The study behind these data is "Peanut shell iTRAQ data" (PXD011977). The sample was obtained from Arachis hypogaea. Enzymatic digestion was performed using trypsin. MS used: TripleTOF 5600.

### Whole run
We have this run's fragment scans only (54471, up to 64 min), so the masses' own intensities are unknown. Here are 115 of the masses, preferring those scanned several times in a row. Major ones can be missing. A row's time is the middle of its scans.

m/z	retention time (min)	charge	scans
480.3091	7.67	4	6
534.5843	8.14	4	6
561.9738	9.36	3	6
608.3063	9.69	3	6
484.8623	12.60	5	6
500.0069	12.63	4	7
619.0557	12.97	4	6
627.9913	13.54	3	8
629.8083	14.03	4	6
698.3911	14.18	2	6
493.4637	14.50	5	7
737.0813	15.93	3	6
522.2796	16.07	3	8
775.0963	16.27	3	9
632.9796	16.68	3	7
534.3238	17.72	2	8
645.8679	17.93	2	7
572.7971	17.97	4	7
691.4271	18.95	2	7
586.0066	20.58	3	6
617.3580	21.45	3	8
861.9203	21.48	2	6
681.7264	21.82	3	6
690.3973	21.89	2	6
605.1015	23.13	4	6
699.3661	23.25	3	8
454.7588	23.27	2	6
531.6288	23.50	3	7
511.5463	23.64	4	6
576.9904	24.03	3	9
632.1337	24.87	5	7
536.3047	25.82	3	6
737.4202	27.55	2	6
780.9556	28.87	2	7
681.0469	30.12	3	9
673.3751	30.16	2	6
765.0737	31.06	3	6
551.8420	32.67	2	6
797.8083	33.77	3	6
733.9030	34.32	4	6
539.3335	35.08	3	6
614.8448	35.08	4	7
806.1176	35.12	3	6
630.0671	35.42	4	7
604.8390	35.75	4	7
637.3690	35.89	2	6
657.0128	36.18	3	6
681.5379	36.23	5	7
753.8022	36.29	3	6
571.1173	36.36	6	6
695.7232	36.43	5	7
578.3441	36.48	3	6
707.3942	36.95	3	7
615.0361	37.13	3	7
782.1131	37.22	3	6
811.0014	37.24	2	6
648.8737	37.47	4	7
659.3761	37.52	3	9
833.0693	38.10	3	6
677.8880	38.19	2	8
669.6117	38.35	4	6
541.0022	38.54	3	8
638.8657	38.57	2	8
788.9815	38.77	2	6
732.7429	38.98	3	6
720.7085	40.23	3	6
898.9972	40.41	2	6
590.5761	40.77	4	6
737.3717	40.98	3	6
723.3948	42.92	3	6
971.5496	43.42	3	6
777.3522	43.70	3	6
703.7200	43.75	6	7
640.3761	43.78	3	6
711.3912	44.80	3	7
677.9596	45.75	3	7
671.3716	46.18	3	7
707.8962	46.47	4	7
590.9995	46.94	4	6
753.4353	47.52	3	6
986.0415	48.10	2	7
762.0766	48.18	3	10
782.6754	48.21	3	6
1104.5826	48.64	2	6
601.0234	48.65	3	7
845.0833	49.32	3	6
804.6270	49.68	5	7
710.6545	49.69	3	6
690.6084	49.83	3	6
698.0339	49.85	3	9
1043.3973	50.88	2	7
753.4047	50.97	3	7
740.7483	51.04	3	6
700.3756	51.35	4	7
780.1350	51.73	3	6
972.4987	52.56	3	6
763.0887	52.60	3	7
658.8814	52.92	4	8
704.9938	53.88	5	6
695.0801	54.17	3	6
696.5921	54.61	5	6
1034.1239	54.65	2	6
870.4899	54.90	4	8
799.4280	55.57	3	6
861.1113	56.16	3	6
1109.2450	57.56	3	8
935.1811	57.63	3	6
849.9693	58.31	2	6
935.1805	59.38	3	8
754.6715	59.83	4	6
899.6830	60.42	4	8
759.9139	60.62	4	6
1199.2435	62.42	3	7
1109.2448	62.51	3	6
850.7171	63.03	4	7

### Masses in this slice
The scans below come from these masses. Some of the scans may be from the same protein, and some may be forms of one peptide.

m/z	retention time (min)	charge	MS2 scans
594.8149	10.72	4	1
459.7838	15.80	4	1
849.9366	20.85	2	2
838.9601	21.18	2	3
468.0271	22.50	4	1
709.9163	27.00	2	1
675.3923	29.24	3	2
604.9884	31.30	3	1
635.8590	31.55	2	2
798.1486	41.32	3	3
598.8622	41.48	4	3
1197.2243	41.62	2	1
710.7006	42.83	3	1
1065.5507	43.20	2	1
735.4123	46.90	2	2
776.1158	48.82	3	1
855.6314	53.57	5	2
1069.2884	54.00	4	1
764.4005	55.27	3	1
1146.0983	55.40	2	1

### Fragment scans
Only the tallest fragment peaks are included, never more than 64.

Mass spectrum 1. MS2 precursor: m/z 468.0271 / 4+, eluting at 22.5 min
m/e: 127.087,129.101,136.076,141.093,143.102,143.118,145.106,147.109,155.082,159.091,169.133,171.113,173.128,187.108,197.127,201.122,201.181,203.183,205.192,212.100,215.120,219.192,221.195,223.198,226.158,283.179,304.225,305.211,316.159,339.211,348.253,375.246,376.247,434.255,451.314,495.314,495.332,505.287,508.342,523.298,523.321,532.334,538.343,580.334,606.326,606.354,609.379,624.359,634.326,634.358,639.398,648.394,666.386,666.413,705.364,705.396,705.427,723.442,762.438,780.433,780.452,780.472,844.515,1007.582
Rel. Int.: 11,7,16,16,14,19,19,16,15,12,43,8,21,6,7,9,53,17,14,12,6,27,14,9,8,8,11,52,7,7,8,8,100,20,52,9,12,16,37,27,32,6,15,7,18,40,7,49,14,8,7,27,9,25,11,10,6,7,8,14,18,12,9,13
Ion assignments:
- 451.31: y1
- 508.34: y2
- 609.38: y3
- 666.41: y4
- 376.25: b1
- 523.32: b2
- 624.36: b3
- 723.44: b4
- 780.45: b5
- 1007.58: b8
- 648.39: y4-H2O
- 844.52: y6-H2O
- 606.35: b3-H2O
- 705.43: b4-H2O
- 762.44: b5-H2O
- 348.25: a1
- 495.33: a2
- 305.21: whole tag
Peptide matches:
1) [iTRAQ8plex]-AFTVGIGGPVGTGK[iTRAQ8plex]	0.90

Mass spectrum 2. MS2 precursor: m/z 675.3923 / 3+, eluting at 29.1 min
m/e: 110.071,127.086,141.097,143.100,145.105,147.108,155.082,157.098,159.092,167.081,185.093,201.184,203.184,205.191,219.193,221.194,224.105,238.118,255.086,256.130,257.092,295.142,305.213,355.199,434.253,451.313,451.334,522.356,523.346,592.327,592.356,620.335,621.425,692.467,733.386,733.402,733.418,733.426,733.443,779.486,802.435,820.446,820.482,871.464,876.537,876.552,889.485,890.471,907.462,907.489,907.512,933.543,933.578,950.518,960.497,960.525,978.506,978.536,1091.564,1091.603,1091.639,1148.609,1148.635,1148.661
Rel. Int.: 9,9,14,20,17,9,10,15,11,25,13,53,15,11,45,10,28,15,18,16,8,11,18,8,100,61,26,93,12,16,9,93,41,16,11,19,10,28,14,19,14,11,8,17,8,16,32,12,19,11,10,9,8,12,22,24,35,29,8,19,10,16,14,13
Ion assignments:
- 451.31: y1
- 522.36: y2
- 621.43: y3
- 692.47: y4
- 779.49: y5
- 876.55: y6
- 933.58: y7
- 434.25: b1
- 620.34: b2
- 733.42: b3
- 820.45: b4
- 907.49: b5
- 978.51: b6
- 1091.60: b7
- 1148.64: b8
- 802.44: b4-H2O
- 889.49: b5-H2O
- 960.50: b6-H2O
- 127.09: int(GP-CO)
- 155.08: int(GP)
- 157.10: int(PS-CO)
- 167.08: int(PS-H2O)
- 185.09: int(PS)
- 238.12: int(PSA-H2O)
- 256.13: int(PSA)
- 355.20: int(LGPS)
- 159.09: immonium W
- 305.21: whole tag
Peptide matches:
1) [iTRAQ8plex]-EWISSALGPSAVAK[iTRAQ8plex]	0.99

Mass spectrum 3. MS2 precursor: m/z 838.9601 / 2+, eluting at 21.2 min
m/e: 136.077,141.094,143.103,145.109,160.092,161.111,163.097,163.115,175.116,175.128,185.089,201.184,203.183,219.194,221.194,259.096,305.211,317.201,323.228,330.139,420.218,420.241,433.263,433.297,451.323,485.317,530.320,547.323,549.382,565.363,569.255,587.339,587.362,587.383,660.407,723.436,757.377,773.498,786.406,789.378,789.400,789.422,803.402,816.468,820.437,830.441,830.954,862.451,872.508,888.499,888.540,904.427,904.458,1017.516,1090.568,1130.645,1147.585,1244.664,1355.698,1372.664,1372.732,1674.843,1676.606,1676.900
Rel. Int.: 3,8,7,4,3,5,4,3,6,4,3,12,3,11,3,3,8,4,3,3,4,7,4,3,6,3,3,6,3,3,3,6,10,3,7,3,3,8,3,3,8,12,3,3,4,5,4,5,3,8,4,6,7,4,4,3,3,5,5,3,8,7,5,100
Ion assignments:
- 175.12: y1
- 530.32: y4
- 587.36: y5
- 789.40: y7
- 904.43: y8
- 1017.52: y9
- 1244.66: y11
- 433.26: b1
- 547.32: b2
- 660.41: b3
- 888.50: b5
- 1090.57: b7
- 1147.59: b8
- 830.44: precursor-NH3++
- 1676.90: precursor
- 305.21: whole tag
Peptide matches:
1) [iTRAQ8plex]-QNLIN[Deamidated]SDGIIER	0.99

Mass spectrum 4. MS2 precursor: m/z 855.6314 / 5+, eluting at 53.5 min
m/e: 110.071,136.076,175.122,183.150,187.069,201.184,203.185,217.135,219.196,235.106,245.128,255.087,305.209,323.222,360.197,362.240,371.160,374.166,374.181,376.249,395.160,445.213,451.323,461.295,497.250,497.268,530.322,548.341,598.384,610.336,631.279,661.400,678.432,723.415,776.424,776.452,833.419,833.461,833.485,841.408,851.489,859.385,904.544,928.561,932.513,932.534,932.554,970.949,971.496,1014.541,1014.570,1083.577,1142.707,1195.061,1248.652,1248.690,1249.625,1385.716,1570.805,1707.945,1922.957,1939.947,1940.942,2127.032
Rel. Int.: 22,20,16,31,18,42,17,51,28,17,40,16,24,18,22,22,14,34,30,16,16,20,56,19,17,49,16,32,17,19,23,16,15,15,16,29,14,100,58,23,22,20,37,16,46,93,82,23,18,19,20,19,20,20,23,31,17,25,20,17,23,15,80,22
Ion assignments:
- 175.12: y1
- 360.20: y3
- 497.25: y4
- 610.34: y5
- 723.42: y6
- 851.49: y7
- 1014.54: y8
- 1248.65: y10
- 1385.72: y11
- 1570.81: y13
- 1940.94: y17
- 2127.03: y19
- 1195.06: y21++
- 362.24: b1
- 461.30: b2
- 548.34: b3
- 776.45: b5
- 833.46: b6
- 932.53: b7
- 1922.96: y17-H2O
- 530.32: b3-H2O
- 904.54: a7
- 371.16: int(PGTN[Deamidated])
- 445.21: int(PFEA)
- 110.07: immonium H
- 136.08: immonium Y
Peptide matches:
1) [iTRAQ8plex]-GVSIDGVPLPFEAGEIDFGEPGTN[Deamidated]GQHSFYQLIHQGR	0.85

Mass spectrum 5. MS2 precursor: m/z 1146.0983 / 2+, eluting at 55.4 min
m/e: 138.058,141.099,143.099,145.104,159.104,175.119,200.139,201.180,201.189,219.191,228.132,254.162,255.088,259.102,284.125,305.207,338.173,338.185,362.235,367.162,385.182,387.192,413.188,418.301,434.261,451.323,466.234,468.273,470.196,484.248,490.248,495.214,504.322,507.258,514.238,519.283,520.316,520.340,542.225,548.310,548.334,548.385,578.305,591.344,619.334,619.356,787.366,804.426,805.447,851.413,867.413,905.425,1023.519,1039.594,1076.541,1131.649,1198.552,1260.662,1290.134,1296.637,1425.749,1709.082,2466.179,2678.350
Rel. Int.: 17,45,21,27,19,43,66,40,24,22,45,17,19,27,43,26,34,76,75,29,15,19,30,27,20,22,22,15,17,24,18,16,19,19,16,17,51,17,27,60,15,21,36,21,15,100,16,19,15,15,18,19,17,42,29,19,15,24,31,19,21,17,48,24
Ion assignments:
- 175.12: y1
- 507.26: y4
- 578.31: y5
- 1260.66: y11
- 362.24: b1
- 548.31: b2
- 619.36: b3
- 490.25: y4-NH3
- 787.37: y7-NH3
- 520.32: a2
- 542.23: int(PWEE)
Peptide matches:
1) [iTRAQ8plex]-GWAPWEEILTPEANFAR	0.90

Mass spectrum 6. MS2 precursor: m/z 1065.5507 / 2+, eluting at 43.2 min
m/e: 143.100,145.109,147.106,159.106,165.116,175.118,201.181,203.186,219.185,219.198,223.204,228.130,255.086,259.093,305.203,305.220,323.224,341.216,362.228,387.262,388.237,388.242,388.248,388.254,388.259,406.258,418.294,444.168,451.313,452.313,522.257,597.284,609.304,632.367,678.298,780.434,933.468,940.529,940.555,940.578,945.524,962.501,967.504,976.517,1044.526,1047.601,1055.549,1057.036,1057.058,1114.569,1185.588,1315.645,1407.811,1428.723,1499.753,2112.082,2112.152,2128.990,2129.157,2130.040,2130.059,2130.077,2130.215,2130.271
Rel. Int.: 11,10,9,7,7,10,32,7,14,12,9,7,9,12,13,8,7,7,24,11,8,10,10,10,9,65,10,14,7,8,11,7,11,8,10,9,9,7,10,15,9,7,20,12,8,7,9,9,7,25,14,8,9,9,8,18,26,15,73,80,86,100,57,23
Ion assignments:
- 175.12: y1
- 522.26: y4
- 609.30: y5
- 1185.59: y10
- 406.26: b1
- 632.37: b3
- 945.52: b6
- 1057.04: precursor-NH3++
Peptide matches:
1) [iTRAQ8plex]-TPEAIEAFNMLSPSYR	0.90

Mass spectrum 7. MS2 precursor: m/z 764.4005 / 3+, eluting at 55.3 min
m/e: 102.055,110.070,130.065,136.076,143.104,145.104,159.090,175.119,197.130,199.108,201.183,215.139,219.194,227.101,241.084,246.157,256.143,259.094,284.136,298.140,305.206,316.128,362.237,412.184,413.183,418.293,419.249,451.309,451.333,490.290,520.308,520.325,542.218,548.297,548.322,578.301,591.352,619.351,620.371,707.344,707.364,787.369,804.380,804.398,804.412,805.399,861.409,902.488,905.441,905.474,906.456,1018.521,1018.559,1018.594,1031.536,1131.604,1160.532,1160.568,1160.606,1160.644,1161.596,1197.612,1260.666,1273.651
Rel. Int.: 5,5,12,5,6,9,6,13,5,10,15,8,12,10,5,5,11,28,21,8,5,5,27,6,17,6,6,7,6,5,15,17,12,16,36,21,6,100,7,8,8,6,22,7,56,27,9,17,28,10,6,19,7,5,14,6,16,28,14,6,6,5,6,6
The same neutral mass as scan 5, in a different charge state and at about the same time. Recurring here: scan 5's b1, b2, b3, y1, y5 and y11.
Ion assignments:
- 175.12: y1
- 246.16: y2
- 578.30: y5
- 707.34: y6
- 804.40: y7
- 905.44: y8
- 1018.52: y9
- 1131.60: y10
- 1260.67: y11
- 362.24: b1
- 548.32: b2
- 619.35: b3
- 902.49: b5
- 1031.54: b6
- 1160.57: b7
- 1273.65: b8
- 787.37: y7-NH3
- 520.33: a2
- 591.35: a3
- 197.13: int(LT-H2O)
- 199.11: int(TP)
- 215.14: int(LT)
- 227.10: int(PE)
- 241.08: int(EE-H2O)
- 259.09: int(EE)
- 298.14: int(PEA)
- 316.13: int(WE)
- 412.18: int(PEAN)
- 413.18: int(PWE)
- 102.06: immonium E
- 159.09: immonium W
Peptide matches:
1) [iTRAQ8plex]-GWAPWEEILTPEANFAR	0.99

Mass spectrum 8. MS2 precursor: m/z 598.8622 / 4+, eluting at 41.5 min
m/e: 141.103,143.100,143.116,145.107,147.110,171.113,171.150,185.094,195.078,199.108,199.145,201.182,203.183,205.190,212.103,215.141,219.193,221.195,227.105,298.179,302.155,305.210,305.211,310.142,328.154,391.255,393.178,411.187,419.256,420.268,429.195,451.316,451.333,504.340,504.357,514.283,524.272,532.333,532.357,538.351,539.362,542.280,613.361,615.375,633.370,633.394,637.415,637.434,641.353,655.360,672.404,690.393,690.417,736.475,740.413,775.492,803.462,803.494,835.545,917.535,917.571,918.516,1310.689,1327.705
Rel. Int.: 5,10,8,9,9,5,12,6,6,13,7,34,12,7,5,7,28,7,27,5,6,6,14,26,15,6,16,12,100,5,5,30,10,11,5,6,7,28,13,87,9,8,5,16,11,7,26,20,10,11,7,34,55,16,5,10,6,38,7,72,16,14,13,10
Ion assignments:
- 451.32: y1
- 538.35: y2
- 637.42: y3
- 736.48: y4
- 835.55: y5
- 419.26: b1
- 532.33: b2
- 633.39: b3
- 690.42: b4
- 803.49: b5
- 917.54: b6
- 615.38: b3-H2O
- 672.40: b4-H2O
- 1327.71: b10-H2O
- 391.26: a1
- 504.34: a2
- 143.12: int(GL-CO)
- 171.11: int(GL)
- 171.15: int(VV-CO)
- 199.11: int(PE-CO)
- 199.15: int(VV)
- 212.10: int(NP)
- 215.14: int(IT)
- 227.11: int(PE)
- 429.20: int(PETT)
- 542.28: int(PETTL)
- 641.35: int(PETTLV)
- 305.21: whole tag
Peptide matches:
1) [iTRAQ8plex]-NITGLNPETTLVVVVSK[iTRAQ8plex]	0.99

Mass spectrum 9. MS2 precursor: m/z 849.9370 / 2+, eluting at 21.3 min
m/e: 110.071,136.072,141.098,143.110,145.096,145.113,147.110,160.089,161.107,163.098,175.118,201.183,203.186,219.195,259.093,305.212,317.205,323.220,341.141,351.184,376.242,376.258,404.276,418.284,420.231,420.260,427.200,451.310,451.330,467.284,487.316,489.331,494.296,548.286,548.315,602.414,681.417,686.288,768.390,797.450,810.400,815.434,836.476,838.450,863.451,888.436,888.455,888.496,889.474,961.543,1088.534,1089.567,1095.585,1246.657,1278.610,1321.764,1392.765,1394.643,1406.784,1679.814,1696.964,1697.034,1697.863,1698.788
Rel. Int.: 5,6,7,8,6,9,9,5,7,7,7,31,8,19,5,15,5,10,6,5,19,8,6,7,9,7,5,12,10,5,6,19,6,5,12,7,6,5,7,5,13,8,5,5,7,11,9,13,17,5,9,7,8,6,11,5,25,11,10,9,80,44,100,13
Ion assignments:
- 175.12: y1
- 548.32: y4
- 888.46: y7
- 1278.61: y10
- 420.23: b1
- 810.40: b4
- 305.21: whole tag
Peptide matches:
1) [iTRAQ8plex]-DQFDPENPLYR picked at isotope +1	0.25

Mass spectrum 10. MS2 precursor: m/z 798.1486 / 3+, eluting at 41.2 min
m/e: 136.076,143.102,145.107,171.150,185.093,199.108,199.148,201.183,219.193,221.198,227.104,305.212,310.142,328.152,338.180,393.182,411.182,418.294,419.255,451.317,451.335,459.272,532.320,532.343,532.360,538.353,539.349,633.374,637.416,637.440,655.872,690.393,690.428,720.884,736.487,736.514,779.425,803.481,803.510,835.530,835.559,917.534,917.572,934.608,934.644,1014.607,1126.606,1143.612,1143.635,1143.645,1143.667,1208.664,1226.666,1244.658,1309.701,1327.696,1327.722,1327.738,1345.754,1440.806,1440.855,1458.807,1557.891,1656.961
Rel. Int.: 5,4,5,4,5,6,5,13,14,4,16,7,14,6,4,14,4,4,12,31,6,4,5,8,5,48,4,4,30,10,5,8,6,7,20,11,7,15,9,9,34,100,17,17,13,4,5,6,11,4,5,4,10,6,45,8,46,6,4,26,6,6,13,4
Same neutral mass as scan 8, at another charge and at about the same time. Recurring here: scan 8's b2, b5, b6, y1, y2, y3, y4 and y5.
Ion assignments:
- 451.32: y1
- 538.35: y2
- 637.42: y3
- 736.49: y4
- 835.56: y5
- 934.61: y6
- 419.26: b1
- 532.34: b2
- 803.48: b5
- 917.53: b6
- 1014.61: b7
- 1143.64: b8
- 1244.66: b9
- 1458.81: b11
- 1557.89: b12
- 1656.96: b13
- 1126.61: b8-NH3
- 1226.67: b9-H2O
- 1327.72: b10-H2O
- 1440.81: b11-H2O
- 199.11: int(PE-CO)
- 227.10: int(PE)
- 310.14: int(PET-H2O)
- 328.15: int(PET)
- 305.21: whole tag
Peptide matches:
1) [iTRAQ8plex]-NITGLNPETTLVVVVSK[iTRAQ8plex]	0.99

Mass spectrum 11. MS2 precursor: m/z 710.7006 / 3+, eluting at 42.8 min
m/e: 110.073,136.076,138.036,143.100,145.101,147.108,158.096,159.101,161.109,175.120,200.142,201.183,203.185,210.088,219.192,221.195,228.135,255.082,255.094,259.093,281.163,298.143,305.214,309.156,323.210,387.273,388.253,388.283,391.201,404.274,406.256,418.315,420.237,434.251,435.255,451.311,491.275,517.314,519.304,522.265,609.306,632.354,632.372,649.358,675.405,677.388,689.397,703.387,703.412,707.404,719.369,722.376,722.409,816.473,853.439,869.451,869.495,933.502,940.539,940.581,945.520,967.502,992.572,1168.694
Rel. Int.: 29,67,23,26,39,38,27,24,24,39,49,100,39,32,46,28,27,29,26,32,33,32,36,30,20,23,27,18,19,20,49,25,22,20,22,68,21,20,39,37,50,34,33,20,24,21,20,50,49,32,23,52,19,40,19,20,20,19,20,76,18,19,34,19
Same neutral mass as scan 6, in a different charge state and at about the same time. The peaks in common include scan 6's b1, b3, b6, y1, y4 and y5.
Ion assignments:
- 175.12: y1
- 522.27: y4
- 609.31: y5
- 722.38: y6
- 853.44: y7
- 406.26: b1
- 632.35: b3
- 703.39: b4
- 816.47: b5
- 945.52: b6
- 158.10: y1-NH3
- 136.08: immonium Y
- 305.21: whole tag
Peptide matches:
1) [iTRAQ8plex]-TPEAIEAFNMLSPSYR	0.99

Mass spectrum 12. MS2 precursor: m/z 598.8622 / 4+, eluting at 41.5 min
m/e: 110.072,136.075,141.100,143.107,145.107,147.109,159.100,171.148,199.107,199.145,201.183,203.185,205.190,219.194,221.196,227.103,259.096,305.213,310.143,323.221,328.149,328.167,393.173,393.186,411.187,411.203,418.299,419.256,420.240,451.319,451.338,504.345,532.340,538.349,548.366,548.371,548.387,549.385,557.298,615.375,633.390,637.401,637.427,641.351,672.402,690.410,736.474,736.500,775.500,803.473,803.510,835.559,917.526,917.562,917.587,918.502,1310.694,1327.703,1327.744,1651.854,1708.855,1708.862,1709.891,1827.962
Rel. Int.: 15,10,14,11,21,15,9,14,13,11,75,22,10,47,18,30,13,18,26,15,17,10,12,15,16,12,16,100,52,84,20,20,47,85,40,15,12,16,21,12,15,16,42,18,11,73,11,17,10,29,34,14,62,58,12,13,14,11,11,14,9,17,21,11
Same precursor as scan 8 and at about the same time. Recurring here: scan 8's b2, b3, b4, b6, y1, y2, y3 and y5.
Ion assignments:
- 451.32: y1
- 538.35: y2
- 637.43: y3
- 835.56: y5
- 419.26: b1
- 532.34: b2
- 633.39: b3
- 690.41: b4
- 917.53: b6
- 615.38: b3-H2O
- 672.40: b4-H2O
- 1327.70: b10-H2O
- 504.35: a2
- 310.14: int(PET-H2O)
- 328.15: int(PET)
- 641.35: int(PETTLV)
- 305.21: whole tag
Peptide matches:
1) [iTRAQ8plex]-NITGLNPETTLVVVVSK[iTRAQ8plex]	0.99

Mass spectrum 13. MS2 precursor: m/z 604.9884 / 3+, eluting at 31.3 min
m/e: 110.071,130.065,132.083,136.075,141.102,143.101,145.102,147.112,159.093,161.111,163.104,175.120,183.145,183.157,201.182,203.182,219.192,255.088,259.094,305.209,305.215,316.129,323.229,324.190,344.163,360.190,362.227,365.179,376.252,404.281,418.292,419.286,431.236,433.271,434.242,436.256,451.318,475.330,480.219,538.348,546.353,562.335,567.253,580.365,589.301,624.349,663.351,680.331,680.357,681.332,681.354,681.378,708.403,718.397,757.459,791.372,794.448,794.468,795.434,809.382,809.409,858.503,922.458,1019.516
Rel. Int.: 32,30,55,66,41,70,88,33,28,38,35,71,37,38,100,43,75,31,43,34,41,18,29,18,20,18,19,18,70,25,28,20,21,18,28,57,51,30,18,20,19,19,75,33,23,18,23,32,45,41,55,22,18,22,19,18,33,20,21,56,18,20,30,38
Ion assignments:
- 175.12: y1
- 480.22: y4
- 567.25: y5
- 680.33: y6
- 809.38: y7
- 922.46: y8
- 1019.52: y9
- 436.26: b1
- 681.35: b4
- 794.45: b5
- 791.37: y7-H2O
- 680.36: y13-H2O++
- 663.35: b4-H2O
Peptide matches:
1) [iTRAQ8plex]-MSTGLPIEISSSMR	0.99

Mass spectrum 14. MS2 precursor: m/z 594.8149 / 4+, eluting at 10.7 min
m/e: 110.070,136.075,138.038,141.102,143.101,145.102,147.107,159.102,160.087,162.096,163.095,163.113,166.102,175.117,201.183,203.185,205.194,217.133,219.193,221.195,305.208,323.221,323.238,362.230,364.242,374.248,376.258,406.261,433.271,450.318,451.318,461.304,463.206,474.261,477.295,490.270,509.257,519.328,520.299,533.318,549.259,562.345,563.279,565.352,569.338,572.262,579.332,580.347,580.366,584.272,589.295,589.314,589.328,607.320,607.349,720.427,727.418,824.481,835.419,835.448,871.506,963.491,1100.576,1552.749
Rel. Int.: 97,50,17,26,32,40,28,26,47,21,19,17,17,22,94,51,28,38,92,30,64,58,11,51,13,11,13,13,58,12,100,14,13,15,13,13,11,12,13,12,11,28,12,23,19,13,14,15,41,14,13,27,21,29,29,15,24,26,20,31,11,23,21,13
Ion assignments:
- 451.32: y1
- 580.37: y2
- 727.42: y3
- 824.48: y4
- 589.31: y7++
- 362.23: b1
- 433.27: b2
- 520.30: b3
- 720.43: b5
- 835.45: b6
- 963.49: b7
- 1100.58: b8
- 1552.75: b12
- 562.35: y2-H2O
- 589.33: b4-H2O
- 110.07: immonium H
Peptide matches:
1) [iTRAQ8plex]-GASSIDQHVHSEPFEK[iTRAQ8plex]	0.99

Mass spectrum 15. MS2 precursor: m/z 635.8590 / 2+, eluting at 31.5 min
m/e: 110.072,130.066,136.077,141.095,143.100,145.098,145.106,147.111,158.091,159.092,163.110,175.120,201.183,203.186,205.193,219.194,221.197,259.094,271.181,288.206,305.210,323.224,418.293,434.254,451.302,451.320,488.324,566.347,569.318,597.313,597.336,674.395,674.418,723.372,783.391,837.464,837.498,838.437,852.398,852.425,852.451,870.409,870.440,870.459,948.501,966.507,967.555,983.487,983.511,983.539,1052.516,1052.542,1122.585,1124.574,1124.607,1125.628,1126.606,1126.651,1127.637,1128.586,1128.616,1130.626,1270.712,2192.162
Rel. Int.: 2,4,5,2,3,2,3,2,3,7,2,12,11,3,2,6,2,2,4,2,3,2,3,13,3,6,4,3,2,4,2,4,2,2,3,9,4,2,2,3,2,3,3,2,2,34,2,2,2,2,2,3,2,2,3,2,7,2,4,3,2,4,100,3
Ion assignments:
- 175.12: y1
- 288.21: y2
- 488.32: y4
- 674.40: y5
- 837.46: y6
- 434.25: b1
- 597.31: b2
- 783.39: b3
- 870.44: b4
- 983.51: b5
- 158.09: y1-NH3
- 271.18: y2-NH3
- 852.43: b4-H2O
- 569.32: a2
- 1270.71: precursor
- 136.08: immonium Y
- 159.09: immonium W
Peptide matches:
1) [iTRAQ8plex]-EYWSLLR	0.99

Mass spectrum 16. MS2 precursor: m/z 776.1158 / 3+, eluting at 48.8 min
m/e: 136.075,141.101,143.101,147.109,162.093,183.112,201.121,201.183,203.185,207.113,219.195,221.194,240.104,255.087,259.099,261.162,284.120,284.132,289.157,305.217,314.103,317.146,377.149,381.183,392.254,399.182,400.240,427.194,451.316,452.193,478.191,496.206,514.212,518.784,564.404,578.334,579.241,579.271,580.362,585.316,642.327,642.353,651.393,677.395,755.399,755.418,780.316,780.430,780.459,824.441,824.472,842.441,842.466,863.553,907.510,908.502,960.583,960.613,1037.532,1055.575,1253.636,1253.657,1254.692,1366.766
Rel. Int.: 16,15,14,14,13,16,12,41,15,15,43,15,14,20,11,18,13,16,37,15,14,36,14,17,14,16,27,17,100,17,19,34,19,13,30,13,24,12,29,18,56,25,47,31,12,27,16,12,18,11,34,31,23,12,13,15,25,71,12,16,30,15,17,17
Ion assignments:
- 451.32: y1
- 564.40: y2
- 863.55: y5
- 960.61: y6
- 392.25: b1
- 578.33: b2
- 677.40: b3
- 824.47: b4
- 1253.66: b8
- 1366.77: b9
- 907.51: b5-H2O
- 305.22: whole tag
Peptide matches:
1) [iTRAQ8plex]-SWVFTEQALPADLLK[iTRAQ8plex]	0.99

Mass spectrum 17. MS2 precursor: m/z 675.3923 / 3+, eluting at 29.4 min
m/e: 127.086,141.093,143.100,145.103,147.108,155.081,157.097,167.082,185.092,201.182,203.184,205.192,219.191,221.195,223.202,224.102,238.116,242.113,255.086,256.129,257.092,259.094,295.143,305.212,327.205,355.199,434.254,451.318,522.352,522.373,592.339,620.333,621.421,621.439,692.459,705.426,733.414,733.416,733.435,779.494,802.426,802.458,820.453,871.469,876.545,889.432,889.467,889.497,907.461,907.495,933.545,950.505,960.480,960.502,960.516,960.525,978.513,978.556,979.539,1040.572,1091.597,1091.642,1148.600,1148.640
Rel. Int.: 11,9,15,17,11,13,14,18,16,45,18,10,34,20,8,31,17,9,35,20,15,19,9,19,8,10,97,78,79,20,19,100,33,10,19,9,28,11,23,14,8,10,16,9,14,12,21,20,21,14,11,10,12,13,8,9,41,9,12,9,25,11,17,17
The same precursor as scan 2 and at about the same time. Recurring here: that scan's b7, b8, y1, y2, y3, y4, y5 and y6.
Ion assignments:
- 451.32: y1
- 522.35: y2
- 621.42: y3
- 692.46: y4
- 779.49: y5
- 876.55: y6
- 434.25: b1
- 620.33: b2
- 733.42: b3
- 820.45: b4
- 907.50: b5
- 978.51: b6
- 1091.60: b7
- 1148.64: b8
- 802.43: b4-H2O
- 889.47: b5-H2O
- 960.52: b6-H2O
- 592.34: a2
- 705.43: a3
- 127.09: int(GP-CO)
- 155.08: int(GP)
- 157.10: int(PS-CO)
- 167.08: int(PS-H2O)
- 185.09: int(PS)
- 224.10: int(GPS-H2O)
- 238.12: int(PSA-H2O)
- 242.11: int(GPS)
- 256.13: int(PSA)
- 355.20: int(LGPS)
- 305.21: whole tag
Peptide matches:
1) [iTRAQ8plex]-EWISSALGPSAVAK[iTRAQ8plex]	0.99

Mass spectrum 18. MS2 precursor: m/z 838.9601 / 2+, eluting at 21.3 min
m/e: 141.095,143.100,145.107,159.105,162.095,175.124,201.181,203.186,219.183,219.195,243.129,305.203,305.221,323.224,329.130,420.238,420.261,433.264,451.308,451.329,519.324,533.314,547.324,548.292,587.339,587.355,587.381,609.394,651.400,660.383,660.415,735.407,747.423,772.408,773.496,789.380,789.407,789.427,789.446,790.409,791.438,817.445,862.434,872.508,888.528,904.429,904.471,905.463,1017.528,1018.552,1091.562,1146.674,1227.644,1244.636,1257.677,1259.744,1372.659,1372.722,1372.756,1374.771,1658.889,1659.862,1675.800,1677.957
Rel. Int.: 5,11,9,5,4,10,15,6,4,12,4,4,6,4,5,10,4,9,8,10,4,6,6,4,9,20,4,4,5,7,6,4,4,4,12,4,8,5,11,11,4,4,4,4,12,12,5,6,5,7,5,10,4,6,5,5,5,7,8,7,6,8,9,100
Same precursor as scan 3 and at about the same time. Recurring here: scan 3's b1, b2, y5, y7, y8, y9 and y11.
Ion assignments:
- 587.36: y5
- 789.41: y7
- 904.43: y8
- 1017.53: y9
- 1244.64: y11
- 433.26: b1
- 547.32: b2
- 773.50: b4
- 1227.64: y11-NH3
- 519.32: a2
Peptide matches:
1) [iTRAQ8plex]-QNLIN[Deamidated]SDGIIER	0.98

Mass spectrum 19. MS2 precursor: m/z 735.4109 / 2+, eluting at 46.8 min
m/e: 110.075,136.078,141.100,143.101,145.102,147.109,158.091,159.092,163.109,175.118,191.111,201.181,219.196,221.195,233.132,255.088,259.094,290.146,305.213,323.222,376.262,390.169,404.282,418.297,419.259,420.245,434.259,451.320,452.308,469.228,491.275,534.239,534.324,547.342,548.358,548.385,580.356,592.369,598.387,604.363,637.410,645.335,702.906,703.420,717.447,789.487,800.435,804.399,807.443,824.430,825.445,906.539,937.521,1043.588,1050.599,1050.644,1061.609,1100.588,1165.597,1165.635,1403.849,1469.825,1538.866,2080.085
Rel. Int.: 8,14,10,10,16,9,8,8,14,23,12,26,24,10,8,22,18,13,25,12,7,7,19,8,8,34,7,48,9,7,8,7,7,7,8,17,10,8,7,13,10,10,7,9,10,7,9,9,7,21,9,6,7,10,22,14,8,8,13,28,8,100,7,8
Ion assignments:
- 175.12: y1
- 824.43: y6
- 937.52: y7
- 1050.60: y8
- 420.25: b1
- 906.54: b5
- 158.09: y1-NH3
- 136.08: immonium Y
- 305.21: whole tag
Peptide matches:
1) [iTRAQ8plex]-N[Deamidated]LIPYELFR	0.75
2) [iTRAQ8plex]-ELGLGPGGFYR	0.05
The fragments do not clearly separate these candidates.

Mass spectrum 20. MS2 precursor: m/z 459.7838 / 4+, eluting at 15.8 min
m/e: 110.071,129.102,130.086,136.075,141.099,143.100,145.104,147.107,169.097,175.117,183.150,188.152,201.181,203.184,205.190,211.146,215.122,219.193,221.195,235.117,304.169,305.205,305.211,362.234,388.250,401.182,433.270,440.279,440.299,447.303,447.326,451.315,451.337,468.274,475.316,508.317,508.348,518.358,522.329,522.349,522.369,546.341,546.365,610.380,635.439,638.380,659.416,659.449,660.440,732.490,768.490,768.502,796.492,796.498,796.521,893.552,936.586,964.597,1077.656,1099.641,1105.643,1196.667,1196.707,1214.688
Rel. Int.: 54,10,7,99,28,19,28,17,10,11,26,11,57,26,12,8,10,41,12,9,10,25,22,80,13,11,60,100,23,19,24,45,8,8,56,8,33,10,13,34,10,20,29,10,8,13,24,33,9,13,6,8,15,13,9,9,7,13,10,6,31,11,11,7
Ion assignments:
- 451.32: y1
- 508.35: y2
- 433.27: b1
- 546.37: b2
- 659.45: b3
- 796.50: b4
- 893.55: b5
- 964.60: b6
- 1214.69: b8
- 1196.67: b8-H2O
- 518.36: a2
- 768.50: a4
- 110.07: immonium H
- 136.08: immonium Y
- 305.21: whole tag
Peptide matches:
1) [iTRAQ8plex]-QILHPAYSLGK[iTRAQ8plex] picked at isotope +1	0.99

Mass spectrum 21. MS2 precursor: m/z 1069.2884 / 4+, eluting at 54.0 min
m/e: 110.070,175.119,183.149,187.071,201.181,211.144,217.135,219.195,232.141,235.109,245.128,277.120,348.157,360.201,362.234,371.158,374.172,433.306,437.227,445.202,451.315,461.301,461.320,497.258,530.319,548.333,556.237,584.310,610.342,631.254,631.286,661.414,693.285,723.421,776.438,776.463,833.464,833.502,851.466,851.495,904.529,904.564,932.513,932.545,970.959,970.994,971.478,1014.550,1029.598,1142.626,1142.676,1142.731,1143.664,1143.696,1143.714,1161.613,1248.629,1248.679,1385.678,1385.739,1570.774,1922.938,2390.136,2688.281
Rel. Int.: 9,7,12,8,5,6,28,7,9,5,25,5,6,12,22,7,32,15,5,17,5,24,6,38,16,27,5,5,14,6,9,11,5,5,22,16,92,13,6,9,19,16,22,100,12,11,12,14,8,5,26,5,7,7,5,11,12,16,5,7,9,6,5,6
The same neutral mass as scan 4, at another charge and at about the same time. The peaks in common include that scan's y3, y4, y5, y6, y7, y8, y10 and y13.
Ion assignments:
- 175.12: y1
- 232.14: y2
- 360.20: y3
- 497.26: y4
- 610.34: y5
- 723.42: y6
- 851.50: y7
- 1014.55: y8
- 1161.61: y9
- 1248.63: y10
- 1570.77: y13
- 970.96: y17++
- 2688.28: y24
- 362.23: b1
- 461.30: b2
- 548.33: b3
- 661.41: b4
- 776.44: b5
- 833.46: b6
- 932.55: b7
- 1029.60: b8
- 1142.68: b9
- 1922.94: y17-H2O
- 530.32: b3-H2O
- 433.31: a2
- 183.15: int(PL-CO)
- 187.07: int(GE)
- 211.14: int(PL)
- 217.14: int(PF-CO)
- 235.11: int(SF)
- 245.13: int(PF)
- 277.12: int(FE)
- 348.16: int(FEA)
- 371.16: int(PGTN[Deamidated])
- 374.17: int(PFE)
- 556.24: int(PGTN[Deamidated]GQ)
- 584.31: int(PLPFE)
- 110.07: immonium H
Peptide matches:
1) [iTRAQ8plex]-GVSIDGVPLPFEAGEIDFGEPGTN[Deamidated]GQHSFYQLIHQGR	0.65
2) [iTRAQ8plex]-GVSIDGVPLPFEAGEIDFGEPGTNGQHSFYQLIHQGR picked at isotope +1	0.20
A deamidated peptide is hard to tell from a heavier isotope of the unmodified one.

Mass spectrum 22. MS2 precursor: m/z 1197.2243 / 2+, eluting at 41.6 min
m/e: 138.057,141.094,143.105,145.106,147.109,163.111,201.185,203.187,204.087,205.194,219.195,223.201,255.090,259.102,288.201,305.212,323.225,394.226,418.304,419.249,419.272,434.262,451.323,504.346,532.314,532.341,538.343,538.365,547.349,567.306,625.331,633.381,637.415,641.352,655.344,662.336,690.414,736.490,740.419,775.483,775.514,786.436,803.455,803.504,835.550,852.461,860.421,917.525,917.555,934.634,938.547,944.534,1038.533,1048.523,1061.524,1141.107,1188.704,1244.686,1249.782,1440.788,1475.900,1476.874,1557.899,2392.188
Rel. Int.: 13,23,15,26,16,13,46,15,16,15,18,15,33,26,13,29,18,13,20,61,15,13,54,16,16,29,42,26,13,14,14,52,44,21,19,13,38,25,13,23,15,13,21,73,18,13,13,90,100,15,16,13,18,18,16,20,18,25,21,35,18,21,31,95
Ion assignments:
- 451.32: y1
- 538.34: y2
- 637.42: y3
- 736.49: y4
- 835.55: y5
- 934.63: y6
- 1249.78: y9
- 1475.90: y11
- 419.25: b1
- 532.34: b2
- 633.38: b3
- 690.41: b4
- 803.50: b5
- 917.53: b6
- 1244.69: b9
- 1557.90: b12
- 1440.79: b11-H2O
- 504.35: a2
- 641.35: int(PETTLV)
- 305.21: whole tag
Peptide matches:
1) [iTRAQ8plex]-NITGLNPETTLVVVVSK[iTRAQ8plex] picked at isotope +1	0.99

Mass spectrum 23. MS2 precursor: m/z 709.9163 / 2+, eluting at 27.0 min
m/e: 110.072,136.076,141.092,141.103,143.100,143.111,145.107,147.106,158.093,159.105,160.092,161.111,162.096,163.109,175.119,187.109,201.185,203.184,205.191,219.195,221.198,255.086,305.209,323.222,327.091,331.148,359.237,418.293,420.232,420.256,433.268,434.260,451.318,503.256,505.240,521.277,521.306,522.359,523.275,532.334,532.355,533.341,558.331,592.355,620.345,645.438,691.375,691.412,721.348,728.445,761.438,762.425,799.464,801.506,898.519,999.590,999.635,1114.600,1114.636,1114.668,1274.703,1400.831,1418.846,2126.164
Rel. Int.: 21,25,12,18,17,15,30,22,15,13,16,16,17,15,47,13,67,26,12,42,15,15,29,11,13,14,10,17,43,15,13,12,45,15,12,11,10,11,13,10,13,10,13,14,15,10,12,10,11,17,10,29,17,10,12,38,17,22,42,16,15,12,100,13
Ion assignments:
- 175.12: y1
- 359.24: y3
- 558.33: y5
- 728.45: y7
- 799.46: y8
- 999.59: y10
- 420.23: b1
- 521.28: b2
- 620.35: b3
- 691.38: b4
- 762.43: b5
- 158.09: y1-NH3
- 1114.60: b9-NH3
- 592.36: a3
- 305.21: whole tag
Peptide matches:
1) [iTRAQ8plex]-DTVAAVAQALR	0.99

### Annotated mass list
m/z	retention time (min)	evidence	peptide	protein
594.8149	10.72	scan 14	[iTRAQ8plex]-GASSIDQHVHSEPFEK[iTRAQ8plex]	Glucose-6-phosphate isomerase (A0A444X813)
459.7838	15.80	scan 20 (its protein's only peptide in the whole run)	[iTRAQ8plex]-QILHPAYSLGK[iTRAQ8plex] picked at isotope +1	Protein EXORDIUM-like 2 (A0A444WZ15) (rests on one peptide)
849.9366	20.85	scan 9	[iTRAQ8plex]-DQFDPENPLYR picked at isotope +1 (only a guess)	S1 motif domain-containing protein (A0A444XWG2), if the peptide is right
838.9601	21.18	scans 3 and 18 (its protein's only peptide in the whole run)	[iTRAQ8plex]-QNLIN[Deamidated]SDGIIER	Pnlox2 (rests on one peptide)
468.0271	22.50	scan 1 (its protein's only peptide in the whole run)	[iTRAQ8plex]-AFTVGIGGPVGTGK[iTRAQ8plex]	Urease accessory protein G (A0A444ZT13) (rests on one peptide)
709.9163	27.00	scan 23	[iTRAQ8plex]-DTVAAVAQALR	La protein (A0A444X700)
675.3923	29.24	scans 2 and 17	[iTRAQ8plex]-EWISSALGPSAVAK[iTRAQ8plex]	Glucose-6-phosphate isomerase (A0A444X813)
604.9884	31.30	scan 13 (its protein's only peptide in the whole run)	[iTRAQ8plex]-MSTGLPIEISSSMR	TOP6B (rests on one peptide)
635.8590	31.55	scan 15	[iTRAQ8plex]-EYWSLLR	La protein (A0A444X700)
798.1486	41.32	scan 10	[iTRAQ8plex]-NITGLNPETTLVVVVSK[iTRAQ8plex]	Glucose-6-phosphate isomerase (A0A444X813)
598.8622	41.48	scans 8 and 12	[iTRAQ8plex]-NITGLNPETTLVVVVSK[iTRAQ8plex]	Glucose-6-phosphate isomerase (A0A444X813)
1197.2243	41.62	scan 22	[iTRAQ8plex]-NITGLNPETTLVVVVSK[iTRAQ8plex] picked at isotope +1	Glucose-6-phosphate isomerase (A0A444X813)
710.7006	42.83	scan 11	[iTRAQ8plex]-TPEAIEAFNMLSPSYR	S1 motif domain-containing protein (A0A444XWG2)
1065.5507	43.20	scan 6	[iTRAQ8plex]-TPEAIEAFNMLSPSYR	S1 motif domain-containing protein (A0A444XWG2)
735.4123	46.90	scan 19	[iTRAQ8plex]-N[Deamidated]LIPYELFR (uncertain)	Lipoxygenase (A0A445BFL9), if the peptide is right
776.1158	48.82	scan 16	[iTRAQ8plex]-SWVFTEQALPADLLK[iTRAQ8plex]	Lipoxygenase (A0A445BFL9)
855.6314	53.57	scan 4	[iTRAQ8plex]-GVSIDGVPLPFEAGEIDFGEPGTN[Deamidated]GQHSFYQLIHQGR	Glucose-6-phosphate isomerase (A0A444X813)
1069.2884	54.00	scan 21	[iTRAQ8plex]-GVSIDGVPLPFEAGEIDFGEPGTN[Deamidated]GQHSFYQLIHQGR (uncertain)	Glucose-6-phosphate isomerase (A0A444X813)
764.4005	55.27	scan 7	[iTRAQ8plex]-GWAPWEEILTPEANFAR	S1 motif domain-containing protein (A0A444XWG2)
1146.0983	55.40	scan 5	[iTRAQ8plex]-GWAPWEEILTPEANFAR	S1 motif domain-containing protein (A0A444XWG2)

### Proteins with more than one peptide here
- Scans 2, 4, 8, 10, 12, 14, 17, 21 and 22: 4 peptides of Glucose-6-phosphate isomerase (Ahy_B10g105390, A0A444X813). These scans cover residues 197-213, 229-242, 301-316 and 365-401 of its 568 residues.
- Scans 5, 6, 7 and 11: 2 peptides of S1 motif domain-containing protein (Ahy_B08g088987, A0A444XWG2). These scans cover residues 84-100 and 113-128 of its 686 residues. Scan 9 may belong here too.
- Scans 15 and 23: 2 peptides of La protein (Ahy_B10g104983, A0A444X700). These scans cover residues 73-83 and 417-423 of its 468 residues.